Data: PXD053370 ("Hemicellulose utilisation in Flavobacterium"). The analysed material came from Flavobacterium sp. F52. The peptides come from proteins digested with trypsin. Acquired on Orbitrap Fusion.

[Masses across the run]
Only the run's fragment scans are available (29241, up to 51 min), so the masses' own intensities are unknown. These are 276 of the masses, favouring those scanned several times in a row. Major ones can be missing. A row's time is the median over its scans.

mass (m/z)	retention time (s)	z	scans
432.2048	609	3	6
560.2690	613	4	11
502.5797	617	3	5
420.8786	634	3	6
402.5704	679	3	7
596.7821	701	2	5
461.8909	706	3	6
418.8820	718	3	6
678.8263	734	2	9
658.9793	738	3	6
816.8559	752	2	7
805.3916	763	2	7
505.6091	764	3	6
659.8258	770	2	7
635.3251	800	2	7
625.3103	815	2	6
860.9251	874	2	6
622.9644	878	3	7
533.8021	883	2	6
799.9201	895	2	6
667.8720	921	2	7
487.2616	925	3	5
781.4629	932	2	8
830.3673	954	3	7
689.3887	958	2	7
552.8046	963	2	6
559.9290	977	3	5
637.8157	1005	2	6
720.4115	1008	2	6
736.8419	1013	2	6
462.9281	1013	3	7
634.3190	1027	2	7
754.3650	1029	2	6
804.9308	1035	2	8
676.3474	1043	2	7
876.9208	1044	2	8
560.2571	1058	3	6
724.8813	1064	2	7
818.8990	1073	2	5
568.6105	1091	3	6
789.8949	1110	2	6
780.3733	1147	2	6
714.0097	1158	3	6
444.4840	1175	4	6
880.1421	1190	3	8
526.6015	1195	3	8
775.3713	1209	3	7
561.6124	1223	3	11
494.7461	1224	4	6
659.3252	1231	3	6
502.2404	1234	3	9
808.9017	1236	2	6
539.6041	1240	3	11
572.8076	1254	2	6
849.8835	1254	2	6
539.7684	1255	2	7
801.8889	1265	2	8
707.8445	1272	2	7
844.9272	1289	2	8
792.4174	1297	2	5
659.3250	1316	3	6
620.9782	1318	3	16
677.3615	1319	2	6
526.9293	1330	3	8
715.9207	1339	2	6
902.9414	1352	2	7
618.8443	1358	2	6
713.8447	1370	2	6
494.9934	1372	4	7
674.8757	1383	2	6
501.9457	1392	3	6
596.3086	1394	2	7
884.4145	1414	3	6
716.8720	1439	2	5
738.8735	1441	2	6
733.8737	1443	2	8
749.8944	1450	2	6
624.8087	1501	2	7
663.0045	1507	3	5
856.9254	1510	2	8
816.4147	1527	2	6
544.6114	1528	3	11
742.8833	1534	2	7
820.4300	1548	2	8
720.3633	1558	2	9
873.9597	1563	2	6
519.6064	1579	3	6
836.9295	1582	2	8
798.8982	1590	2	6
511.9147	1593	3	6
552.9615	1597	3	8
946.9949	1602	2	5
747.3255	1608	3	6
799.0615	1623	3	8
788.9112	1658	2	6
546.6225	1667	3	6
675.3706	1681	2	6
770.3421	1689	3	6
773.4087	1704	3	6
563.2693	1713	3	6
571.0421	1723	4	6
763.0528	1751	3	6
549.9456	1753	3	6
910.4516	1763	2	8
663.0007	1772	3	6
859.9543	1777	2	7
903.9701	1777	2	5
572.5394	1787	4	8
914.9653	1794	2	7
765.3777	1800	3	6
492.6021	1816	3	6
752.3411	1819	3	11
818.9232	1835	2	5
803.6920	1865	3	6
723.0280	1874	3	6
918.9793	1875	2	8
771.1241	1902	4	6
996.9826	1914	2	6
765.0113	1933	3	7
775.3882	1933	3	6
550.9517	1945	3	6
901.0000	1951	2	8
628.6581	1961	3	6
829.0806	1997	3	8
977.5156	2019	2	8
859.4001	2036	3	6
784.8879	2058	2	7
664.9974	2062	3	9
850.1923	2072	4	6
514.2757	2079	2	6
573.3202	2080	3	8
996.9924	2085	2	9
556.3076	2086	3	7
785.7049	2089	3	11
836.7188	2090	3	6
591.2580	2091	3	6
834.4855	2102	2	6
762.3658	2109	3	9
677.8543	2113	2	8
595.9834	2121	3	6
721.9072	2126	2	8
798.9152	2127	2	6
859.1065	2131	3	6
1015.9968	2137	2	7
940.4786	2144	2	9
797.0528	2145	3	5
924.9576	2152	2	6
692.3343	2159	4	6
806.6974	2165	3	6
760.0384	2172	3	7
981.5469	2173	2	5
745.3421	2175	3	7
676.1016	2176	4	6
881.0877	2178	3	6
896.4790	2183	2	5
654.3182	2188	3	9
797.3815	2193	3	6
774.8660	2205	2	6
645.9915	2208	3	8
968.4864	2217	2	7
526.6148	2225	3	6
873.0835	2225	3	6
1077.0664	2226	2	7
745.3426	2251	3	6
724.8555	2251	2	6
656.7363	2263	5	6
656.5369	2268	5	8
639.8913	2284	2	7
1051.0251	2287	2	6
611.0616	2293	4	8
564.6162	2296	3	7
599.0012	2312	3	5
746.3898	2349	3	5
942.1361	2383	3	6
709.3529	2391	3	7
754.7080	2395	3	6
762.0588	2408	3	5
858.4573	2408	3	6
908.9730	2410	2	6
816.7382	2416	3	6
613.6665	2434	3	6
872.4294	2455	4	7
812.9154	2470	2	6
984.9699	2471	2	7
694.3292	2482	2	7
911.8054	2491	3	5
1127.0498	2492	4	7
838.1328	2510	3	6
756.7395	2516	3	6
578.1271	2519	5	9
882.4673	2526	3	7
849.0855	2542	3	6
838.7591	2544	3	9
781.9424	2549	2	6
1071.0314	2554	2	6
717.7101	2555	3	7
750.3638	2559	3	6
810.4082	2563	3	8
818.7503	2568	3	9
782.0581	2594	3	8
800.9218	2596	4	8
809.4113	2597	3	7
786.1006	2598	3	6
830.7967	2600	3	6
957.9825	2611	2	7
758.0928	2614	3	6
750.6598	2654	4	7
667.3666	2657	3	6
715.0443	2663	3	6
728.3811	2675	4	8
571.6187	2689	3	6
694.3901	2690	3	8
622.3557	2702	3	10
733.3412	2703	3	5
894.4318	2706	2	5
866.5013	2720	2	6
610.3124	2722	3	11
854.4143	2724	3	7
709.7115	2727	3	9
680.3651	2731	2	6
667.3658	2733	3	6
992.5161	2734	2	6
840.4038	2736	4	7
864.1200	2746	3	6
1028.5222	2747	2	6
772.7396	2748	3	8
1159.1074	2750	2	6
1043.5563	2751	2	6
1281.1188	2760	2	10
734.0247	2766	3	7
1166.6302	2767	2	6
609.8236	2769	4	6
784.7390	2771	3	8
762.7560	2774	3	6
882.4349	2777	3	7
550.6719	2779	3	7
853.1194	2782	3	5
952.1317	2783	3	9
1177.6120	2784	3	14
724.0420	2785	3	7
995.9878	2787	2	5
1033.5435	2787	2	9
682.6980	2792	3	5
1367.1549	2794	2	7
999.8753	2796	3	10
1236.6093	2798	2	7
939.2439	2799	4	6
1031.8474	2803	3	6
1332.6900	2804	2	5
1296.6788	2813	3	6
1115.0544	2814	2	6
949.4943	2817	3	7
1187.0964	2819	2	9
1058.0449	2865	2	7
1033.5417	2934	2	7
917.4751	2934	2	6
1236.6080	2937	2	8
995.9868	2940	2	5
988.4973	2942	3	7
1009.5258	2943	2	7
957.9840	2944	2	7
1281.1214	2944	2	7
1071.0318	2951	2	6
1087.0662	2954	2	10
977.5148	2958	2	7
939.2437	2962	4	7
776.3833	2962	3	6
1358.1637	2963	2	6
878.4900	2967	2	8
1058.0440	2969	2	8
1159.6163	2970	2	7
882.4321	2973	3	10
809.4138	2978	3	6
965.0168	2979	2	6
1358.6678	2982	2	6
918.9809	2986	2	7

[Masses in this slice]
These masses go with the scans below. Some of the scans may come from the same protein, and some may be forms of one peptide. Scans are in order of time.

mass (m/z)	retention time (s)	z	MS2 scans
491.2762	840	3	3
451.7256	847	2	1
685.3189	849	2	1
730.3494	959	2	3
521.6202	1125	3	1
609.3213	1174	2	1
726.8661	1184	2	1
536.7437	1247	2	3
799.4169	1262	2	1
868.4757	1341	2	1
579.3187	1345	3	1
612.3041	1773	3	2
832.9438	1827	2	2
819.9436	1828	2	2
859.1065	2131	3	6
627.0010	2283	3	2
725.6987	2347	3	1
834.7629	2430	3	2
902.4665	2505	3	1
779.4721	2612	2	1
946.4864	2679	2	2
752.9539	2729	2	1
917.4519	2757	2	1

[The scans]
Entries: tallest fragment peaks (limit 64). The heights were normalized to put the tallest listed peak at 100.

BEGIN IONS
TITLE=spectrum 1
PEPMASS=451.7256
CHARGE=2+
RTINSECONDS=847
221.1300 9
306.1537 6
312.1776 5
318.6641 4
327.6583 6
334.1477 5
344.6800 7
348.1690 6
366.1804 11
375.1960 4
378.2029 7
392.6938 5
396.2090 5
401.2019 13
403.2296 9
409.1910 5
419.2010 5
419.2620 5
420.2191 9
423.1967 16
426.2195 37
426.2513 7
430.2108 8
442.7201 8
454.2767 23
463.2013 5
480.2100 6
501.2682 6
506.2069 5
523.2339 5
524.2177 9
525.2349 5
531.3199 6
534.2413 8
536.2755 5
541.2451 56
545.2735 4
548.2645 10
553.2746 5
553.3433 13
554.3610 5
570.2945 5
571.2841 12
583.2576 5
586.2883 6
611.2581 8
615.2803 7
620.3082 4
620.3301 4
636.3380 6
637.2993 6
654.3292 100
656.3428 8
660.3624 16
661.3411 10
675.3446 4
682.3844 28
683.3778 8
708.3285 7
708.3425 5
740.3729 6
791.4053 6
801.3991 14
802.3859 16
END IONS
Identified fragments: y5 (654.3292); y4 (541.2451); y3 (426.2195); y6 (801.3991); y6 2+ (401.2019); a2 (221.1300); y4-NH3 (524.2177); parent-H2O 2+ (442.7201); y5-NH3 (637.2993); y4-H2O (523.2339); y3-NH3 (409.1910); y5-H2O 2+ (318.6641)
Assignment: TFLDHNR (confidence 0.99)
Source protein: Polyketide synthase (BB050_00579, A0AAC9CZ63, Flavobacterium anhuiense)

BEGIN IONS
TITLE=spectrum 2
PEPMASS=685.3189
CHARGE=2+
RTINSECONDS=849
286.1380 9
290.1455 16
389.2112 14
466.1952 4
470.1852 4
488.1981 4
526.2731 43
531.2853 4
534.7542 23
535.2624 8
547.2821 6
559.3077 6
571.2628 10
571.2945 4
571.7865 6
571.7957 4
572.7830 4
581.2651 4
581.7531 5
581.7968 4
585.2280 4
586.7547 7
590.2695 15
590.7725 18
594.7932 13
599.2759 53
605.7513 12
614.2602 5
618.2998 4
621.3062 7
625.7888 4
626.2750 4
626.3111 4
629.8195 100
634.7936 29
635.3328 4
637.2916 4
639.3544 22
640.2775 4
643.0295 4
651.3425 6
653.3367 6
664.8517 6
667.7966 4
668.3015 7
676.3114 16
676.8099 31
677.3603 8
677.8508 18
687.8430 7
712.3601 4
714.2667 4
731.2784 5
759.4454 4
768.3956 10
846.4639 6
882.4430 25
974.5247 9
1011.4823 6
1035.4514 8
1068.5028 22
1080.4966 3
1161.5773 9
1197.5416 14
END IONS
Identified fragments: y10 2+ (599.2759); y4 (526.2731); parent-NH3 2+ (676.8099); y11 2+ (634.7936); y7 (882.4430); y9 2+ (534.7542); y5 (639.3544); y9 (1068.5028); y10-NH3 2+ (590.7725); parent-H2O 2+ (676.3114); y2 (290.1455); y10-H2O 2+ (590.2695); y10 (1197.5416); y3 (389.2112); y6 (768.3956); y8 (1011.4823); b7 (731.2784); b5-H2O (470.1852); y11-H2O 2+ (625.7888); b5 (488.1981); y11-NH3 2+ (626.2750); b7-NH3 (714.2667); b10 (1080.4966)
Assignment: TAEGENELHVDR (confidence 0.99)
Source protein: Polyketide synthase (BB050_00579, A0AAC9CZ63, Flavobacterium anhuiense)

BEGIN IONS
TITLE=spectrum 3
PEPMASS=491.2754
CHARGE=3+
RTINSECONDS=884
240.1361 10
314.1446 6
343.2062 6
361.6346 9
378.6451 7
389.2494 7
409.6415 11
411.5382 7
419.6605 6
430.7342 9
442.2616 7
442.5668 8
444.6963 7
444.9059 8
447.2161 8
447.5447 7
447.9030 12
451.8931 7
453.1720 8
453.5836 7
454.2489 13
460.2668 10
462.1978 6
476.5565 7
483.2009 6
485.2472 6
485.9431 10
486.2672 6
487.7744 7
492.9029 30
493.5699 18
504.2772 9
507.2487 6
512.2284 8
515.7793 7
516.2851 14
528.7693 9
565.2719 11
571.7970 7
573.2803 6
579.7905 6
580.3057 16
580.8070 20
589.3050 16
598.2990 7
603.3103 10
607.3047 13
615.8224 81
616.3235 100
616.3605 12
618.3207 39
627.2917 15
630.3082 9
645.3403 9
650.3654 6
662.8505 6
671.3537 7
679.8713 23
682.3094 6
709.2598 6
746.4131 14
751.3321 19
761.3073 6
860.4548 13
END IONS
Identified fragments: y11 2+ 13C (616.3235); y11 2+ (615.8224); y5 (618.3207); y12 2+ (679.8713); y10 2+ 13C (580.8070); y10 2+ (580.3057); y6 (746.4131); y11-NH3 2+ (607.3047); y7 (860.4548); y7 2+ (430.7342); y4 (504.2772); y3 (389.2494); y12 3+ (453.5836); y10-NH3 2+ (571.7970); y9 2+ (515.7793); y12-NH3 2+ (671.3537); b4 (442.2616); y4-H2O (486.2672)
Assignment: LKAEGINKNDLTR (confidence 0.99)
Source protein: Valine--tRNA ligase (valS, A0ABY0LK56, Flavobacterium anhuiense)

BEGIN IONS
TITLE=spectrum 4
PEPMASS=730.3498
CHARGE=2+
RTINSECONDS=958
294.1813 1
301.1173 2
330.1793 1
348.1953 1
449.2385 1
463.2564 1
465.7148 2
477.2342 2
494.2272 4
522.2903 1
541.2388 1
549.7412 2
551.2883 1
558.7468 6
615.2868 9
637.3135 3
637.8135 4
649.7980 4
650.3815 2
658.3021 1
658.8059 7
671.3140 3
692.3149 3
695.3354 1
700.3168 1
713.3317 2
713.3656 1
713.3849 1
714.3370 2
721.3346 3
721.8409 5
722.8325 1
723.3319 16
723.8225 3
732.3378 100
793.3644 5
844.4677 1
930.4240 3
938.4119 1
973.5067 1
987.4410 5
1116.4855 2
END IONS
Identified fragments: parent-NH3 2+ (721.8409); y10 2+ 13C (637.8135); y10 2+ (637.3135); b3 (301.1173); y5 (650.3815); y2 (294.1813); y7 (844.4677); y8 (973.5067); b8 (938.4119); y4 (522.2903)
Assignment: ADNWEGHKEVFK (confidence 0.90)
Source protein: Dipeptide epimerase (ycjG, A0AAC9CXS4, Flavobacterium anhuiense)

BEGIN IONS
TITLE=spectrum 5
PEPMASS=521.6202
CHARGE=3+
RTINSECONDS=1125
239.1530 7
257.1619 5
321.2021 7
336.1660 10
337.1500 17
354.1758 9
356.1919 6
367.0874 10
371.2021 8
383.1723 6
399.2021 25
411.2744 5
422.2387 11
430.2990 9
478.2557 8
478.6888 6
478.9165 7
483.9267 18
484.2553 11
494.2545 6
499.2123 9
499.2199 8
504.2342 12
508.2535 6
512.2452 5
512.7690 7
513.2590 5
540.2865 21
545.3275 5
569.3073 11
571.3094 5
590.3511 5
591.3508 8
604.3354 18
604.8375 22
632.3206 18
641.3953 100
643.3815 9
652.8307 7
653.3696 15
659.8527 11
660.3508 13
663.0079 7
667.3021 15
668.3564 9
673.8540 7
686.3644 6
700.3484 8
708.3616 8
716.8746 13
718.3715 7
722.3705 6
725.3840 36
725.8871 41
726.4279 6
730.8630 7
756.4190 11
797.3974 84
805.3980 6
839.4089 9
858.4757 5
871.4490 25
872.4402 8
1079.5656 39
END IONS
Identified fragments: y7 (797.3974); y13 2+ 13C (725.8871); y10 (1079.5656); y13 2+ (725.3840); y7 2+ (399.2021); y11 2+ 13C (604.8375); y10 2+ (540.2865); y11 2+ (604.3354); y13 3+ (483.9267); y13-NH3 2+ (716.8746); y12-NH3 2+ 13C (660.3508); y12-NH3 2+ (659.8527); y4 (422.2387); y5 (569.3073); y12 2+ (668.3564); internal-NQK (371.2021); y6 (700.3484); b3 (356.1919); y3-H2O (257.1619); b10 2+ (571.3094)
Assignment: INQKPGKPMFFGAK (confidence 0.99)

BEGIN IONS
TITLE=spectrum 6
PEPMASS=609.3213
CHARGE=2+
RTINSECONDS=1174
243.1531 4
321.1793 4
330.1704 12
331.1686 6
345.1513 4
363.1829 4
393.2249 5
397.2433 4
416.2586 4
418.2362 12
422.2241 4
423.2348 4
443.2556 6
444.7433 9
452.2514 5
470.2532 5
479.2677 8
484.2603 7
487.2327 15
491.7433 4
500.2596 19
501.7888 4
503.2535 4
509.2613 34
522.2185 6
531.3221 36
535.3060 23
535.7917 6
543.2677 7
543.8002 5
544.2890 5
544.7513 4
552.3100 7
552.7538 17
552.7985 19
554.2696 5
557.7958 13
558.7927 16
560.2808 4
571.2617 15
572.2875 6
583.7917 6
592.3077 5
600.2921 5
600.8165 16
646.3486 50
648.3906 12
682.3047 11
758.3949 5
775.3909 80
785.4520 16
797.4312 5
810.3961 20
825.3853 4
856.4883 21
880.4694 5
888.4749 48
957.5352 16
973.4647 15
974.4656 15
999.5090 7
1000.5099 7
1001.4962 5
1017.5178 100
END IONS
Identified fragments: y8 (1017.5178); y6 (775.3909); y5 (646.3486); y7 (888.4749); y4 (531.3221); y8 2+ (509.2613); y8-H2O 2+ (500.2596); y9 2+ (558.7927); parent-NH3 2+ (600.8165); y3 (418.2362); b3 (330.1704); y7 2+ (444.7433); y8-H2O 13C (1000.5099); y8-H2O (999.5090); b5 (572.2875); b4 (443.2556)
Assignment: TVEIEDLKDR (confidence 0.99)
Source protein: LysM domain-containing protein (SAMN02927916_1549, A0ABY0LJ56, Flavobacterium anhuiense)
Apparently also in the isolation window: NFTAHIITSSK/2 at m/z 609.83, with y4 (422.2241); y5 (535.3060); b5 (571.2617); y6 (648.3906); y7 (785.4520); b7 (797.4312); y8 (856.4883); y9 (957.5352)

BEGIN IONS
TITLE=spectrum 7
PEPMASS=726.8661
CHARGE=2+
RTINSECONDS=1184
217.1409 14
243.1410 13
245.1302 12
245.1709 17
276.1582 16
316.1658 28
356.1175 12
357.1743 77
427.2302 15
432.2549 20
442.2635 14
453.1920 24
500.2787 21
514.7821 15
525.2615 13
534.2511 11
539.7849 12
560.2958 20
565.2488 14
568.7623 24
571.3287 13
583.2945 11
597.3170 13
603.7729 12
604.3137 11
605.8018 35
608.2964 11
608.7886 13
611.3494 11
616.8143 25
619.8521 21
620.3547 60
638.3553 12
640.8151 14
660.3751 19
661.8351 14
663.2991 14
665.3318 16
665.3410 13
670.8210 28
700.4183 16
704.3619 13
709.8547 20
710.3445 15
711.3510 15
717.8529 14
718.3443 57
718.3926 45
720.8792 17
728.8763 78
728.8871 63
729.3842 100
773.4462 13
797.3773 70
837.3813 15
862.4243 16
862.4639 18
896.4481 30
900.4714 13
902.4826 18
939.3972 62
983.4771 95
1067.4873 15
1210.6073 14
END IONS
Identified fragments: y8 (983.4771); b3 (357.1743); y6 (797.3773); parent-NH3 2+ (718.3443); y10 2+ (605.8018); y7 (896.4481); y3 (432.2549); y5 (710.3445); parent-H2O 2+ (717.8529); y10 (1210.6073); b6-H2O (638.3553); y9-H2O 2+ (539.7849)
Assignment: LENISVSYDERK (confidence 0.99)

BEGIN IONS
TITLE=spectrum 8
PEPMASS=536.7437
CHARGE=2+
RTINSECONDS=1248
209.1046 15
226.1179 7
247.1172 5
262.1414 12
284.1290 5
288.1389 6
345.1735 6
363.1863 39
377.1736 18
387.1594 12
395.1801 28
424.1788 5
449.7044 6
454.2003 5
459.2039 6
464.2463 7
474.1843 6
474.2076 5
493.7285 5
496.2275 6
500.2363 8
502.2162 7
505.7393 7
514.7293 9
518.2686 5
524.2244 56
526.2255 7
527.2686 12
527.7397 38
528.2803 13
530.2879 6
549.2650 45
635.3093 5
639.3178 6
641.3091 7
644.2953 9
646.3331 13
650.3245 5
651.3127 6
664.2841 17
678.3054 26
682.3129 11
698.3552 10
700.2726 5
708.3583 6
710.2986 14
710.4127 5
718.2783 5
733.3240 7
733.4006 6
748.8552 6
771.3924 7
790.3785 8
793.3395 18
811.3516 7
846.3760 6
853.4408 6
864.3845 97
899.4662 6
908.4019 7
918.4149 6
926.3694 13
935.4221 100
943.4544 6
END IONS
Identified fragments: y7 (935.4221); y6 (864.3845); b4 (524.2244); y4 (549.2650); y3 (363.1863); parent-H2O 2+ (527.7397); b3 (395.1801); y5 (678.3054); b3-H2O (377.1736); b6-H2O (793.3395); b2 (209.1046); b5 (710.2986); b7 (926.3694); y2 (262.1414); b6 (811.3516); a4 (496.2275); y6-H2O (846.3760); y7-H2O 2+ (459.2039); y3-H2O (345.1735); y6-NH3 2+ (424.1788)
Assignment: HAWEWTDK (confidence 0.99)
Source protein: Valine--tRNA ligase (valS, A0ABY0LK56, Flavobacterium anhuiense)

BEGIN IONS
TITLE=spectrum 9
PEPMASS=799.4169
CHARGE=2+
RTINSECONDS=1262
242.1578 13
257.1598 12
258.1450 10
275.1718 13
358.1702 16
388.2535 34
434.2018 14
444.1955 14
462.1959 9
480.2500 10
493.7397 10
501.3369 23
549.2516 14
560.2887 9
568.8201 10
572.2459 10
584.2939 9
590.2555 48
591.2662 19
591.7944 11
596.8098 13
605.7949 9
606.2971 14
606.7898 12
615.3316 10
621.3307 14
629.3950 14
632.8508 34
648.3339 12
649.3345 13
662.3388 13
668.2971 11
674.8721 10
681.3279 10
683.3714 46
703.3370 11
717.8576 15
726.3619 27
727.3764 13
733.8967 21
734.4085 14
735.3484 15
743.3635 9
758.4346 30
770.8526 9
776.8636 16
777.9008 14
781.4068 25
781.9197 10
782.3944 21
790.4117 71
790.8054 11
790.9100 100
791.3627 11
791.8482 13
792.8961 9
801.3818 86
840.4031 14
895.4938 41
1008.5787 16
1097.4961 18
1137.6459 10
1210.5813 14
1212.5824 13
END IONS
Identified fragments: parent-NH3 2+ (790.9100); parent-H2O 2+ (790.4117); b5 (590.2555); y11 2+ (683.3714); y7 (895.4938); y3 (388.2535); y10 2+ (632.8508); y6 (758.4346); b12 2+ (726.3619); y4 (501.3369); y12 2+ (733.8967); b9 (1097.4961); internal-TQQ (358.1702); y8 (1008.5787); b12-NH3 2+ (717.8576); b10 (1210.5813); y5 (629.3950); b7 (840.4031); a4 (434.2018); b9 2+ (549.2516); b11 2+ (662.3388); y2 (275.1718); y2-H2O (257.1598); b6 (703.3370); y2-NH3 (258.1450); y9 2+ (568.8201); b5-H2O (572.2459); b10 2+ (605.7949); b4 (462.1959)
Assignment: MTTQQLHEQILQK (confidence 0.99)
Source protein: Orotidine 5'-phosphate decarboxylase (pyrF, A0AAC9GGG7, Flavobacterium anhuiense)

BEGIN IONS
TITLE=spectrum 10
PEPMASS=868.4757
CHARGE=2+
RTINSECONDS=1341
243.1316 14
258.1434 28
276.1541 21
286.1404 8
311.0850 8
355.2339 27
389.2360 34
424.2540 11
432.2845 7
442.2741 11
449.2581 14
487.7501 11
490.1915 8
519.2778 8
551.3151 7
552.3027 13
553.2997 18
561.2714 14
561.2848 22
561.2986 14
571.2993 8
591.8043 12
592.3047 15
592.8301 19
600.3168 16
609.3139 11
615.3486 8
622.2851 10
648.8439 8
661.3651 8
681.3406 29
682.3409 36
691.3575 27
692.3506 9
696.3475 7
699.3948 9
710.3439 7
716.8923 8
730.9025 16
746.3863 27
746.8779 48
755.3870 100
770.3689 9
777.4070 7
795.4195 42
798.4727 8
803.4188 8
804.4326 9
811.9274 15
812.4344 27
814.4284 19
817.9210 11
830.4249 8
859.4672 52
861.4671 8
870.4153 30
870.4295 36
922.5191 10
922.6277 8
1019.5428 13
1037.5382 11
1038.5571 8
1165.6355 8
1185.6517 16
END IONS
Identified fragments: y12 2+ (755.3870); parent-H2O 2+ (859.4672); y12-NH3 2+ (746.8779); b13 2+ (795.4195); y11-H2O 2+ (682.3409); y3 (389.2360); y5 (681.3406); y2-H2O (258.1434); y13 2+ 13C (812.4344); b3 (355.2339); y11 2+ (691.3575); y12-H2O 2+ (746.3863); y2 (276.1541); b7 (814.4284); b10 2+ (592.8301); b5-H2O (553.2997); b12 2+ (730.9025); y13 2+ (811.9274); internal-IE (243.1316); y4 (552.3027); y8-H2O (1019.5428); b4-H2O (424.2540); y8 (1037.5382); b4 (442.2741); y7 (922.5191); b6 (699.3948); b5 (571.2993); y13-NH3 2+ (803.4188); b9-NH3 (1038.5571); y9 (1165.6355); y8 2+ (519.2778); y6-NH3 (777.4070)
Assignment: LLQSEKDKIEYLEK (confidence 0.99)

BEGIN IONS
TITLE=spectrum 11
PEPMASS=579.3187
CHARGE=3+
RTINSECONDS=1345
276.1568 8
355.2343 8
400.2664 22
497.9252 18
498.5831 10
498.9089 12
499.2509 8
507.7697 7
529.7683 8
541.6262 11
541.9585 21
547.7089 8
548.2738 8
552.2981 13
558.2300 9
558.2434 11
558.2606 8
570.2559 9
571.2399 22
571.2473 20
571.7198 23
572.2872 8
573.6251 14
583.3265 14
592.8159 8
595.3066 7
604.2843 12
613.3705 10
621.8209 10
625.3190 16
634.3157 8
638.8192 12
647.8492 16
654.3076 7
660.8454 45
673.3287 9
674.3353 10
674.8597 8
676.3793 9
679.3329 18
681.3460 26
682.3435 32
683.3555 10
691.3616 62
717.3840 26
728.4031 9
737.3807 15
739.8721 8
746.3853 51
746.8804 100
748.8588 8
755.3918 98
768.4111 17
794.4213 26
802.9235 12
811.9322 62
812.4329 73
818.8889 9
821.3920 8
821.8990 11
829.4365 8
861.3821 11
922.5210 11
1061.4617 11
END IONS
Same neutral mass as scan 10, in a different charge state and at about the same time. The peaks in common include that scan's b3, y2, y4, y5, y7, y11 2+, y12 2+ and y13 2+.
Identified fragments: y12-NH3 2+ (746.8804); y12 2+ (755.3918); y13 2+ 13C (812.4329); y11 2+ (691.3616); y13 2+ (811.9322); y12-H2O 2+ (746.3853); y6 (794.4213); y5 (681.3460); y13 3+ 13C (541.9585); y10 2+ (647.8492); y9 2+ (583.3265); y4 (552.2981); y13-H2O 2+ (802.9235); y7 (922.5210); y13 3+ (541.6262); b3 (355.2343); y2 (276.1568)
Assignment: LLQSEKDKIEYLEK (confidence 0.99)

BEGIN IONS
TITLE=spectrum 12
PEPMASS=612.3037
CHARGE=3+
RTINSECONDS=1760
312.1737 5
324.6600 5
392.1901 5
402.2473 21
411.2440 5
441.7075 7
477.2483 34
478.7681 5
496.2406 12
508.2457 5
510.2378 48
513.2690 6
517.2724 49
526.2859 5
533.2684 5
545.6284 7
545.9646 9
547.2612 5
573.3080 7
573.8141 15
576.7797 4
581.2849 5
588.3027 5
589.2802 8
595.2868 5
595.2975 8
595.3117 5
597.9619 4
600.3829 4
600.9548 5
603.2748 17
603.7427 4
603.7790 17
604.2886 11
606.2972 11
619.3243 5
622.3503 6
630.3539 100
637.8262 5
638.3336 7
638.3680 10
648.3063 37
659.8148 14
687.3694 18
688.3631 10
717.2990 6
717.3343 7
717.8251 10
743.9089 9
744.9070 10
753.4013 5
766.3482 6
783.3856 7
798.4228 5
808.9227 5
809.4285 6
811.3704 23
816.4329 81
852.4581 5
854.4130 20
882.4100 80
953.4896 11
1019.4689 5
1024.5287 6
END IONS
Identified fragments: y5 (630.3539); y6 (816.4329); b7 (882.4100); y4 (517.2724); b8 2+ (510.2378); b5 (648.3063); y7 2+ (477.2483); b6 (811.3704); y3 (402.2473); a7 (854.4130); b9 2+ 13C (603.7790); b9 2+ (603.2748); b10 2+ (659.8148); y7 (953.4896); parent-H2O 3+ (606.2972); b7 2+ (441.7075); b11 2+ (717.3343); y8 (1024.5287); b4 (547.2612); b5 2+ (324.6600); b8 (1019.4689)
Assignment: RFENTYAHWLN(+0.98)NIR (confidence 0.98)
Source protein: Valine--tRNA ligase (valS, A0ABY0LK56, Flavobacterium anhuiense)

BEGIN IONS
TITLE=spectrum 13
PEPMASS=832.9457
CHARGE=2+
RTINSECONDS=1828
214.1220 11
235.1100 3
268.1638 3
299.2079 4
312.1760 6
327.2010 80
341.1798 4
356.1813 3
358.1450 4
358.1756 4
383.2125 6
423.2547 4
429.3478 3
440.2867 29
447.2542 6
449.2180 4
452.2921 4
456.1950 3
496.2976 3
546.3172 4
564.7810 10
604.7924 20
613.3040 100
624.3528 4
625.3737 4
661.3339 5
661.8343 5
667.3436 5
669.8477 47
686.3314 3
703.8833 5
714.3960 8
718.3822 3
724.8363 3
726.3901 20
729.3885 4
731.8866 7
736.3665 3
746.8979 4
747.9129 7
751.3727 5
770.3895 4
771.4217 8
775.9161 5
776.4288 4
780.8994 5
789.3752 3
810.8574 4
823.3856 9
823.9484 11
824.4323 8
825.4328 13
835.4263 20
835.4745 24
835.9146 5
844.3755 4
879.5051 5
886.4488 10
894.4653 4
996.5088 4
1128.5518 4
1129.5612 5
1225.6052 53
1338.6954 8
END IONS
Identified fragments: y10 2+ (613.3040); b3 (327.2010); y10 (1225.6052); y11 2+ (669.8477); b4 (440.2867); y10-NH3 2+ (604.7924); y12 2+ (726.3901); parent-H2O 2+ (823.9484); b2 (214.1220); y7 (886.4488); y9 2+ (564.7810); y11 (1338.6954); parent-NH3 2+ (824.4323); y6 (771.4217); y3 (383.2125); y2 (312.1760); y11-NH3 2+ 13C (661.8343); y11-NH3 2+ (661.3339); y9 13C (1129.5612); y13 2+ (775.9161); b8 (894.4653); y9 (1128.5518); b4-NH3 (423.2547); y8-H2O (996.5088); y5 (624.3528); a3 (299.2079); y4 (496.2976)
Assignment: NVILPNQDFQIAHR (confidence 0.99)
Source protein: FAD dependent oxidoreductase (NU08_1633, A0A444W0A7, Flavobacterium anhuiense)

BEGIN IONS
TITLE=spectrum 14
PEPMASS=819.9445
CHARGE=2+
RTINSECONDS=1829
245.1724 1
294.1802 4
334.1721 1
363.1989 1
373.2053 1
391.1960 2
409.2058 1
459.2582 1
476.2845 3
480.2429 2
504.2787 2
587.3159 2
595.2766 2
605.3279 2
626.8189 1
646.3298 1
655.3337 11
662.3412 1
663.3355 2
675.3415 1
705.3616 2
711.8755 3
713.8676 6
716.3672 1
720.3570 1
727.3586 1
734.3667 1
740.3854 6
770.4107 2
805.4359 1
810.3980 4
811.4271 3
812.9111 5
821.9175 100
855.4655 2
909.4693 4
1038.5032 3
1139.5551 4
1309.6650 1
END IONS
Identified fragments: y12 2+ (713.8676); parent-NH3 2+ (811.4271); y7 (855.4655); y12-NH3 2+ (705.3616); y13 2+ (770.4107); y3 (373.2053)
Assignment: VINQETVFHVVEPK (confidence 0.90)
Source protein: LysM domain-containing protein (SAMN02927916_1549, A0ABY0LJ56, Flavobacterium anhuiense)

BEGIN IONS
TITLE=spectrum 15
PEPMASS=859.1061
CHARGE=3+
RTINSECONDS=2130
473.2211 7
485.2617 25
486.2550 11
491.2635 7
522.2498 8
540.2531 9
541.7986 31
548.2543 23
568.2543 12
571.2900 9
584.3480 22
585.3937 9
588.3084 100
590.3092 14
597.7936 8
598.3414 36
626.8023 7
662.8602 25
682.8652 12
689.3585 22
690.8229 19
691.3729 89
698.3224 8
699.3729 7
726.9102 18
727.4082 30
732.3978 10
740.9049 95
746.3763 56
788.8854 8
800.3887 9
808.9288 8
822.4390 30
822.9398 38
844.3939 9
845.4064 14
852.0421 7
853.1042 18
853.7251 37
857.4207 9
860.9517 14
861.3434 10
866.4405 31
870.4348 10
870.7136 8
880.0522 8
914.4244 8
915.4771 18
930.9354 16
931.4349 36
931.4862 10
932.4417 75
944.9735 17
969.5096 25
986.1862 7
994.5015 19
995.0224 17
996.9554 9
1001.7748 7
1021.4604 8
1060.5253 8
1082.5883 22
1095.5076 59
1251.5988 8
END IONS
Identified fragments: no assignments
Assignment: no reliable match
Part of the spectrum fits: RNTLVNGGGVILEGVYADGTPNTTR/3 at m/z 858.77, with b5 (584.3480); y5 (588.3084); y6 (689.3585); y7 (746.3763); y9 (932.4417); y10 (1095.5076); y12 (1251.5988)

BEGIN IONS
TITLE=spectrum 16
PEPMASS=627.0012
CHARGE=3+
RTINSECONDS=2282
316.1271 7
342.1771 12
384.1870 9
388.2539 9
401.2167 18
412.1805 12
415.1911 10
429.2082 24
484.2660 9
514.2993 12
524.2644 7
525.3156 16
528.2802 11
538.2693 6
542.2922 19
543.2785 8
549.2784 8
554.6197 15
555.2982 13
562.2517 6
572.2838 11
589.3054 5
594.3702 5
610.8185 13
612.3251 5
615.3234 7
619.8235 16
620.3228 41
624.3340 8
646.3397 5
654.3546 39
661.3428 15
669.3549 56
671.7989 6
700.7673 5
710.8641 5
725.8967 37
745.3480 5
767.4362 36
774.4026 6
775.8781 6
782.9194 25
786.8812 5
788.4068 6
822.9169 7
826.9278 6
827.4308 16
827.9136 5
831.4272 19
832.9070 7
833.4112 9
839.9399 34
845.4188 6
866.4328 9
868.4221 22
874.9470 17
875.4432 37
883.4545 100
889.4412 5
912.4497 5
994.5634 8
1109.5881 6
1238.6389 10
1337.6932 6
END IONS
Identified fragments: y15 2+ (883.4545); y11 2+ (669.3549); y5 (654.3546); y12 2+ (725.8967); y6 (767.4362); y14 2+ (839.9399); y13 2+ (782.9194); b4 (429.2082); b5 (542.2922); y14-NH3 2+ (831.4272); y15-NH3 2+ (874.9470); y10 2+ (619.8235); y4 (525.3156); y9 2+ (555.2982); y10-H2O 2+ (610.8185); a5 (514.2993); b4-NH3 (412.1805); internal-NNL (342.1771); y10 (1238.6389); y3 (388.2539); b6-NH3 (624.3340); y8 (994.5634); internal-SNN (316.1271); y9 (1109.5881); y11 (1337.6932); y13-NH3 2+ (774.4026); y15 3+ (589.3054)
Assignment: ISNNLVEDNLLEHLQK (confidence 0.99)
Source protein: Polyketide synthase (BB050_00579, A0AAC9CZ63, Flavobacterium anhuiense)

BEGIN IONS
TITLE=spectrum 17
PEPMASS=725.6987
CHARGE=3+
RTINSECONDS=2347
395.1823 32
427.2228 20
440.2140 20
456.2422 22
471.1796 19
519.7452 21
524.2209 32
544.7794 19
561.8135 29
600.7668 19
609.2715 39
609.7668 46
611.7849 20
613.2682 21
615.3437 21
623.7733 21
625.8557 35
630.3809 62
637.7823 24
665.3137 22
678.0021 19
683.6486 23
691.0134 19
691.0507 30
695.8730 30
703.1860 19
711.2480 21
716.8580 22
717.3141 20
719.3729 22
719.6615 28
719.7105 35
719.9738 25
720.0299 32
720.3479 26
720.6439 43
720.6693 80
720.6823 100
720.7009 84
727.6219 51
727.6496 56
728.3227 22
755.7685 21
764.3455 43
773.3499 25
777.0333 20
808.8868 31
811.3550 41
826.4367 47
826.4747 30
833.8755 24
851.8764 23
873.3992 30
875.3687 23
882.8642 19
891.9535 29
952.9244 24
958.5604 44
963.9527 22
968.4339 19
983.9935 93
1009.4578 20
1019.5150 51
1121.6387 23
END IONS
Compared with scan 8, this peptide measures about 1102.60 Da heavier. Recurring here: that scan's b3, b4 and b6.
Identified fragments: y16 2+ (983.9935); y5 (630.3809); y17 2+ (1019.5150); y14 2+ (826.4367); y9 (958.5604); b13-H2O 2+ (764.3455); b6 (811.3550); b9 2+ (609.2715); b3 (395.1823); b4 (524.2209); parent-NH3 3+ (720.0299); b13 2+ (773.3499); b10 2+ (637.7823); b9-NH3 2+ (600.7668)
Assignment: HAWEWTDKYGGTILEQLK (confidence 0.99)
Source protein: Valine--tRNA ligase (valS, A0ABY0LK56, Flavobacterium anhuiense)

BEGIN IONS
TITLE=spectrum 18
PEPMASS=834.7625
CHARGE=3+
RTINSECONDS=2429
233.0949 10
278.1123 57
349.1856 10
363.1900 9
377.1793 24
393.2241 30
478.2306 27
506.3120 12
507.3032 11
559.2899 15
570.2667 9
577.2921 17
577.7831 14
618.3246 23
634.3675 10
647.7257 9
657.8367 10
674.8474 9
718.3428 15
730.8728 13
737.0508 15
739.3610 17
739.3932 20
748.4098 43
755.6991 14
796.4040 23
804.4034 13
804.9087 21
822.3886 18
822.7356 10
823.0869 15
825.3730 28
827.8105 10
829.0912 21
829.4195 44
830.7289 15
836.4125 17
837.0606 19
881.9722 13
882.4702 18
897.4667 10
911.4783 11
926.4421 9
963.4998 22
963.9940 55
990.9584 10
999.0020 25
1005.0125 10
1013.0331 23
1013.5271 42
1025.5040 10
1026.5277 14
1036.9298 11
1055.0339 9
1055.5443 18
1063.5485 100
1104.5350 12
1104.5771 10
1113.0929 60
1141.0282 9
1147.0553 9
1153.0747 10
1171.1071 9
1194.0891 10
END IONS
Identified fragments: y17 2+ (1063.5485); y18 2+ (1113.0929); b2 (278.1123); parent-NH3 3+ 13C (829.4195); y6 (748.4098); y16 2+ 13C (1013.5271); y3 (393.2241); b4 (478.2306); b16 2+ (999.0020); b3 (377.1793); b13 2+ (796.4040); b10 2+ (618.3246); y16 2+ (1013.0331); y15 2+ (963.4998); parent-NH3 3+ (829.0912); b12 2+ (739.3932); y14 2+ 13C (882.4702); b17 2+ (1055.5443); b5 (577.2921); b5-H2O (559.2899); y9 2+ (577.7831); b12-NH3 2+ (730.8728); y14 2+ (881.9722); y4 (506.3120); b9-H2O (1104.5350); y7 (911.4783); y18-NH3 2+ (1104.5771); a3 (349.1856); y5 (634.3675); y8 (1025.5040); y17-NH3 2+ (1055.0339); b15-NH3 2+ (926.4421)
Assignment: YNVTVYRPELIENYNQIFAR (confidence 0.98)

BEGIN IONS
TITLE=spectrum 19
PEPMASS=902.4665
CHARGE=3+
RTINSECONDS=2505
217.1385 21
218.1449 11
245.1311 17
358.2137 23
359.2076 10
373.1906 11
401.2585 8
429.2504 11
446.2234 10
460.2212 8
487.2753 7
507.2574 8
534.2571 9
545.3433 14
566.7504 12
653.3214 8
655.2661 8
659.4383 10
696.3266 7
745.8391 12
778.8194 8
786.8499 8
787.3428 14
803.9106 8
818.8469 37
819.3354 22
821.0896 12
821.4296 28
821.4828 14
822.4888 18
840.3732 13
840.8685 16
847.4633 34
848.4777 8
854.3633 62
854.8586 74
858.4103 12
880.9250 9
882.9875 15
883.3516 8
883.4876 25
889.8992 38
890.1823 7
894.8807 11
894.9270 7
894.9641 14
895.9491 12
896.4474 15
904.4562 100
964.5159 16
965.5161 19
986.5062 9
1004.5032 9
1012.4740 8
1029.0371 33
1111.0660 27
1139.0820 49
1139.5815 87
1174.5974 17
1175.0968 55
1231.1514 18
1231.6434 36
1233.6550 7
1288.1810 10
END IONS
Identified fragments: y20 2+ 13C (1139.5815); y20 2+ (1139.0820); y22 2+ 13C (1231.6434); y15 2+ (847.4633); y18 2+ (1029.0371); y22 3+ 13C (821.4296); y16 2+ 13C (883.4876); b3 (358.2137); a2 (217.1385); y22 2+ (1231.1514); y21 2+ (1174.5974); b2 (245.1311); y17 2+ (964.5159); y16 2+ (882.9875); y5 (545.3433); y7 (821.4828); y22 3+ (821.0896); b4 (429.2504); b9 (1012.4740); a4 (401.2585); internal-PFTN (460.2212)
Assignment: MIIAGYEYAGEKPFTNVYLTGLVR (confidence 0.75); or MIIAGYEYADAKPFTNVYLTGLVR (confidence 0.15)
The evidence is split between these peptides.
Source protein: Valine--tRNA ligase (valS, A0ABY0LK56, Flavobacterium anhuiense), if the peptide is right

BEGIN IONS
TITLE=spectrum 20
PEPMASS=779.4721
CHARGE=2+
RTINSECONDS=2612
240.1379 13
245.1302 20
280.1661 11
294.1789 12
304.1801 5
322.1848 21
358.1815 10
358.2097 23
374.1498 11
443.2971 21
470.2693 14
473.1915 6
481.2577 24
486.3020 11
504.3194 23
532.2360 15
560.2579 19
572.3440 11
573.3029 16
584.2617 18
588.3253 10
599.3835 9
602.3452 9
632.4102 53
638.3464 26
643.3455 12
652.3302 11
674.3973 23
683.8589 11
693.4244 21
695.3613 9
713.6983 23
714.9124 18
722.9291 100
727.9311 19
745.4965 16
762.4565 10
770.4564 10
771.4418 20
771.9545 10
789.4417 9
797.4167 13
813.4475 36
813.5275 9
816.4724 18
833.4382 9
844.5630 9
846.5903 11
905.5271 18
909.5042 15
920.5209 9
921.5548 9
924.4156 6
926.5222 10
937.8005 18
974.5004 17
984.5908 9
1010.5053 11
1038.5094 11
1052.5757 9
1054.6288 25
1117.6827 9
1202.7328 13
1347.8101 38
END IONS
Identified fragments: y12 2+ (722.9291); y5 (632.4102); y11 (1347.8101); b7 (813.4475); b9 (1054.6288); y11 2+ (674.3973); b3 (358.2097); y4 (504.3194); y6 (745.4965); b8-NH3 (909.5042); y2 (294.1789); y4-H2O (486.3020); parent-H2O 2+ (770.4564); b8 (926.5222); y7 (844.5630)
Assignment: IPFINEVLKPLFK (confidence 0.99)
Source protein: FAD dependent oxidoreductase (NU08_1633, A0A444W0A7, Flavobacterium anhuiense)

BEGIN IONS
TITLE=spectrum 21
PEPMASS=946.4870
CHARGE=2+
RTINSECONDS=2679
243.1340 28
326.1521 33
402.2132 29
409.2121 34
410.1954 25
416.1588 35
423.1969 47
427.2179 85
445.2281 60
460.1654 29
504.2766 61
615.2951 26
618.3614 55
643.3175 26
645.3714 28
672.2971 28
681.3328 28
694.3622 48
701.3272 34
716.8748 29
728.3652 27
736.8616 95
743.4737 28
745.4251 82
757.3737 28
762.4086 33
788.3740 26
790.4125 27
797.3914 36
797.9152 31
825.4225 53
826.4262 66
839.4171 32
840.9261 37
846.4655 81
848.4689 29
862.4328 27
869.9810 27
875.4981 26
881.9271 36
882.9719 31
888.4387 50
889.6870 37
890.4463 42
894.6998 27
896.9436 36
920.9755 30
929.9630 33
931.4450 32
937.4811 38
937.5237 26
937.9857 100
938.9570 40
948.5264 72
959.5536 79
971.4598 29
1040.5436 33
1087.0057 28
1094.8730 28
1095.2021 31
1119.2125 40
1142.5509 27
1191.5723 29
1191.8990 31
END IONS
Identified fragments: b4-H2O (427.2179); y6 (745.4251); y7 (846.4655); y8 (959.5536); y4 (504.2766); b4 (445.2281); y14 2+ (825.4225); parent-H2O 2+ (937.4811); b2 (243.1340)
Assignment: ELTTIDEMLTQIDTIR (confidence 0.90)

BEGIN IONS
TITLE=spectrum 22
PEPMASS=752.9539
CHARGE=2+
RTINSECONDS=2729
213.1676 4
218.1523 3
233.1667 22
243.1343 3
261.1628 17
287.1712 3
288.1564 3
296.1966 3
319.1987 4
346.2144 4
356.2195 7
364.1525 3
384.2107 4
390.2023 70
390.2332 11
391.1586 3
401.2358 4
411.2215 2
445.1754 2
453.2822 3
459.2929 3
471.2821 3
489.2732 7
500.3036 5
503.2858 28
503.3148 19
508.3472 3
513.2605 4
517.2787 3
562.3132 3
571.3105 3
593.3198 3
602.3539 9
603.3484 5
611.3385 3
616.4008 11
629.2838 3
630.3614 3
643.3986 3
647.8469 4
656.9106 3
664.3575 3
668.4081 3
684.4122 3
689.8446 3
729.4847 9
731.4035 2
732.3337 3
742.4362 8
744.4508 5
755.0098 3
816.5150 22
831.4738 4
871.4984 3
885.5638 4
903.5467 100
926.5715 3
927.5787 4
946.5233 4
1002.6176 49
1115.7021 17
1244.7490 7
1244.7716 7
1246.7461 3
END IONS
Identified fragments: y9 (903.5467); b3 (390.2023); y10 (1002.6176); b4 (503.2858); a2 (233.1667); y8 (816.5150); y5 (503.3148); y11 (1115.7021); b2 (261.1628); y6 (616.4008); y4 (390.2332); y7 (729.4847); b5 (602.3539); internal-IEL (356.2195); y12 (1244.7490); y3 (319.1987); internal-SSLI (401.2358); internal-SSL (288.1564); b8-H2O (871.4984); y2 (218.1523); internal-IE (243.1343)
Assignment: FIELVSSLILATAK (confidence 0.99)

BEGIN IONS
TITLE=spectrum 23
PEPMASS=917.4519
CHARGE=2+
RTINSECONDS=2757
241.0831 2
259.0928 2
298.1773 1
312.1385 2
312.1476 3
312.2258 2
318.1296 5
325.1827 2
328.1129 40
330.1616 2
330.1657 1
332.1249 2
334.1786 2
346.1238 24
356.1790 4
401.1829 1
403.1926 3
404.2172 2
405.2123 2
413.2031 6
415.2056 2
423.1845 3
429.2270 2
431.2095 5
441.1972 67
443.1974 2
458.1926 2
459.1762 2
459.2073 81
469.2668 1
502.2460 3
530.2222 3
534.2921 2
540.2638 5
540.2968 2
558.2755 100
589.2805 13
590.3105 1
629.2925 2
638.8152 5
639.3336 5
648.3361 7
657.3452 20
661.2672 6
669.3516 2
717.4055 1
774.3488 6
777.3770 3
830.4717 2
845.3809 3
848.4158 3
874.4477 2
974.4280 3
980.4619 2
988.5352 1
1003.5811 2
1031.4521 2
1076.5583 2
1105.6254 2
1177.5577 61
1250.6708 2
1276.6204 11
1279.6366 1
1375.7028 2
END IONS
Identified fragments: b5 (558.2755); b4 (459.2073); b4-H2O (441.1972); y11 (1177.5577); b3-H2O (328.1129); b3 (346.1238); b6 (657.3452); y11 2+ (589.2805); y12 (1276.6204); y6 (648.3361); internal-PTMAEM (661.2672); a4 (431.2095); b5-H2O (540.2638); y12 2+ (638.8152); b6-H2O (639.3336); a3 (318.1296); y8 (848.4158); y7 (777.3770); b2 (259.0928); internal-LVV (312.2258); b2-H2O (241.0831); y4 (404.2172); internal-MAE (332.1249); y13 (1375.7028); internal-VPT (298.1773); internal-ESL (330.1657); internal-PTMA (401.1829)
Assignment: (+42.01)-SESLVVPTMAEMLAEGK (confidence 0.99)
Source protein: Cysteine-rich domain-containing protein (SAMN02927916_2584, A0ABY0LSM9, Flavobacterium anhuiense)

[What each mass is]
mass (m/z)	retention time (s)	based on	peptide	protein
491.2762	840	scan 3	LKAEGINKNDLTR	valS
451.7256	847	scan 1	TFLDHNR	Polyketide synthase (A0AAC9CZ63)
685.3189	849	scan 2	TAEGENELHVDR	Polyketide synthase (A0AAC9CZ63)
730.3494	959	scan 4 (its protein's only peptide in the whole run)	ADNWEGHKEVFK	ycjG (rests on one peptide)
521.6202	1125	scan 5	INQKPGKPMFFGAK	-
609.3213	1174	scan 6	TVEIEDLKDR	LysM domain-containing protein (A0ABY0LJ56)
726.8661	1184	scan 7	LENISVSYDERK	-
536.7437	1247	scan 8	HAWEWTDK	valS
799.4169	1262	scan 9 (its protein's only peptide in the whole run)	MTTQQLHEQILQK	pyrF (rests on one peptide)
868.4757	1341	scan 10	LLQSEKDKIEYLEK	-
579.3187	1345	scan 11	LLQSEKDKIEYLEK	-
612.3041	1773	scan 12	RFENTYAHWLN(+0.98)NIR	valS
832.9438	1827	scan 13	NVILPNQDFQIAHR	FAD dependent oxidoreductase (A0A444W0A7)
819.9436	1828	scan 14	VINQETVFHVVEPK	LysM domain-containing protein (A0ABY0LJ56)
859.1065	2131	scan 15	not assigned	-
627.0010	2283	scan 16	ISNNLVEDNLLEHLQK	Polyketide synthase (A0AAC9CZ63)
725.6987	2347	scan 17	HAWEWTDKYGGTILEQLK	valS
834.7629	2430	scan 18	YNVTVYRPELIENYNQIFAR	-
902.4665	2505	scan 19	MIIAGYEYAGEKPFTNVYLTGLVR (uncertain)	valS, if the peptide is right
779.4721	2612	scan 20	IPFINEVLKPLFK	FAD dependent oxidoreductase (A0A444W0A7)
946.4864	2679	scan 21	ELTTIDEMLTQIDTIR	-
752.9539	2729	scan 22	FIELVSSLILATAK	-
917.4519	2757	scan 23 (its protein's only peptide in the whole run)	(+42.01)-SESLVVPTMAEMLAEGK	Cysteine-rich domain-containing protein (A0ABY0LSM9) (rests on one peptide)

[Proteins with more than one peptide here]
- Scans 1, 2 and 16: 3 peptides of Polyketide synthase (BB050_00579, A0AAC9CZ63, Flavobacterium anhuiense). These scans cover residues 259-270, 399-405 and 432-447 of its 534 residues.
- Scans 3, 8, 12 and 17: 4 peptides of Valine--tRNA ligase (valS, A0ABY0LK56, Flavobacterium anhuiense). These scans cover residues 95-107, 113-130 and 385-398 of its 877 residues. Scan 19 may belong here too.
- Scans 6 and 14: 2 peptides of LysM domain-containing protein (SAMN02927916_1549, A0ABY0LJ56, Flavobacterium anhuiense). These scans cover residues 200-213 and 281-290 of its 637 residues.
- Scans 13 and 20: 2 peptides of FAD dependent oxidoreductase (NU08_1633, A0A444W0A7, Flavobacterium anhuiense). These scans cover residues 131-143 and 310-323 of its 370 residues.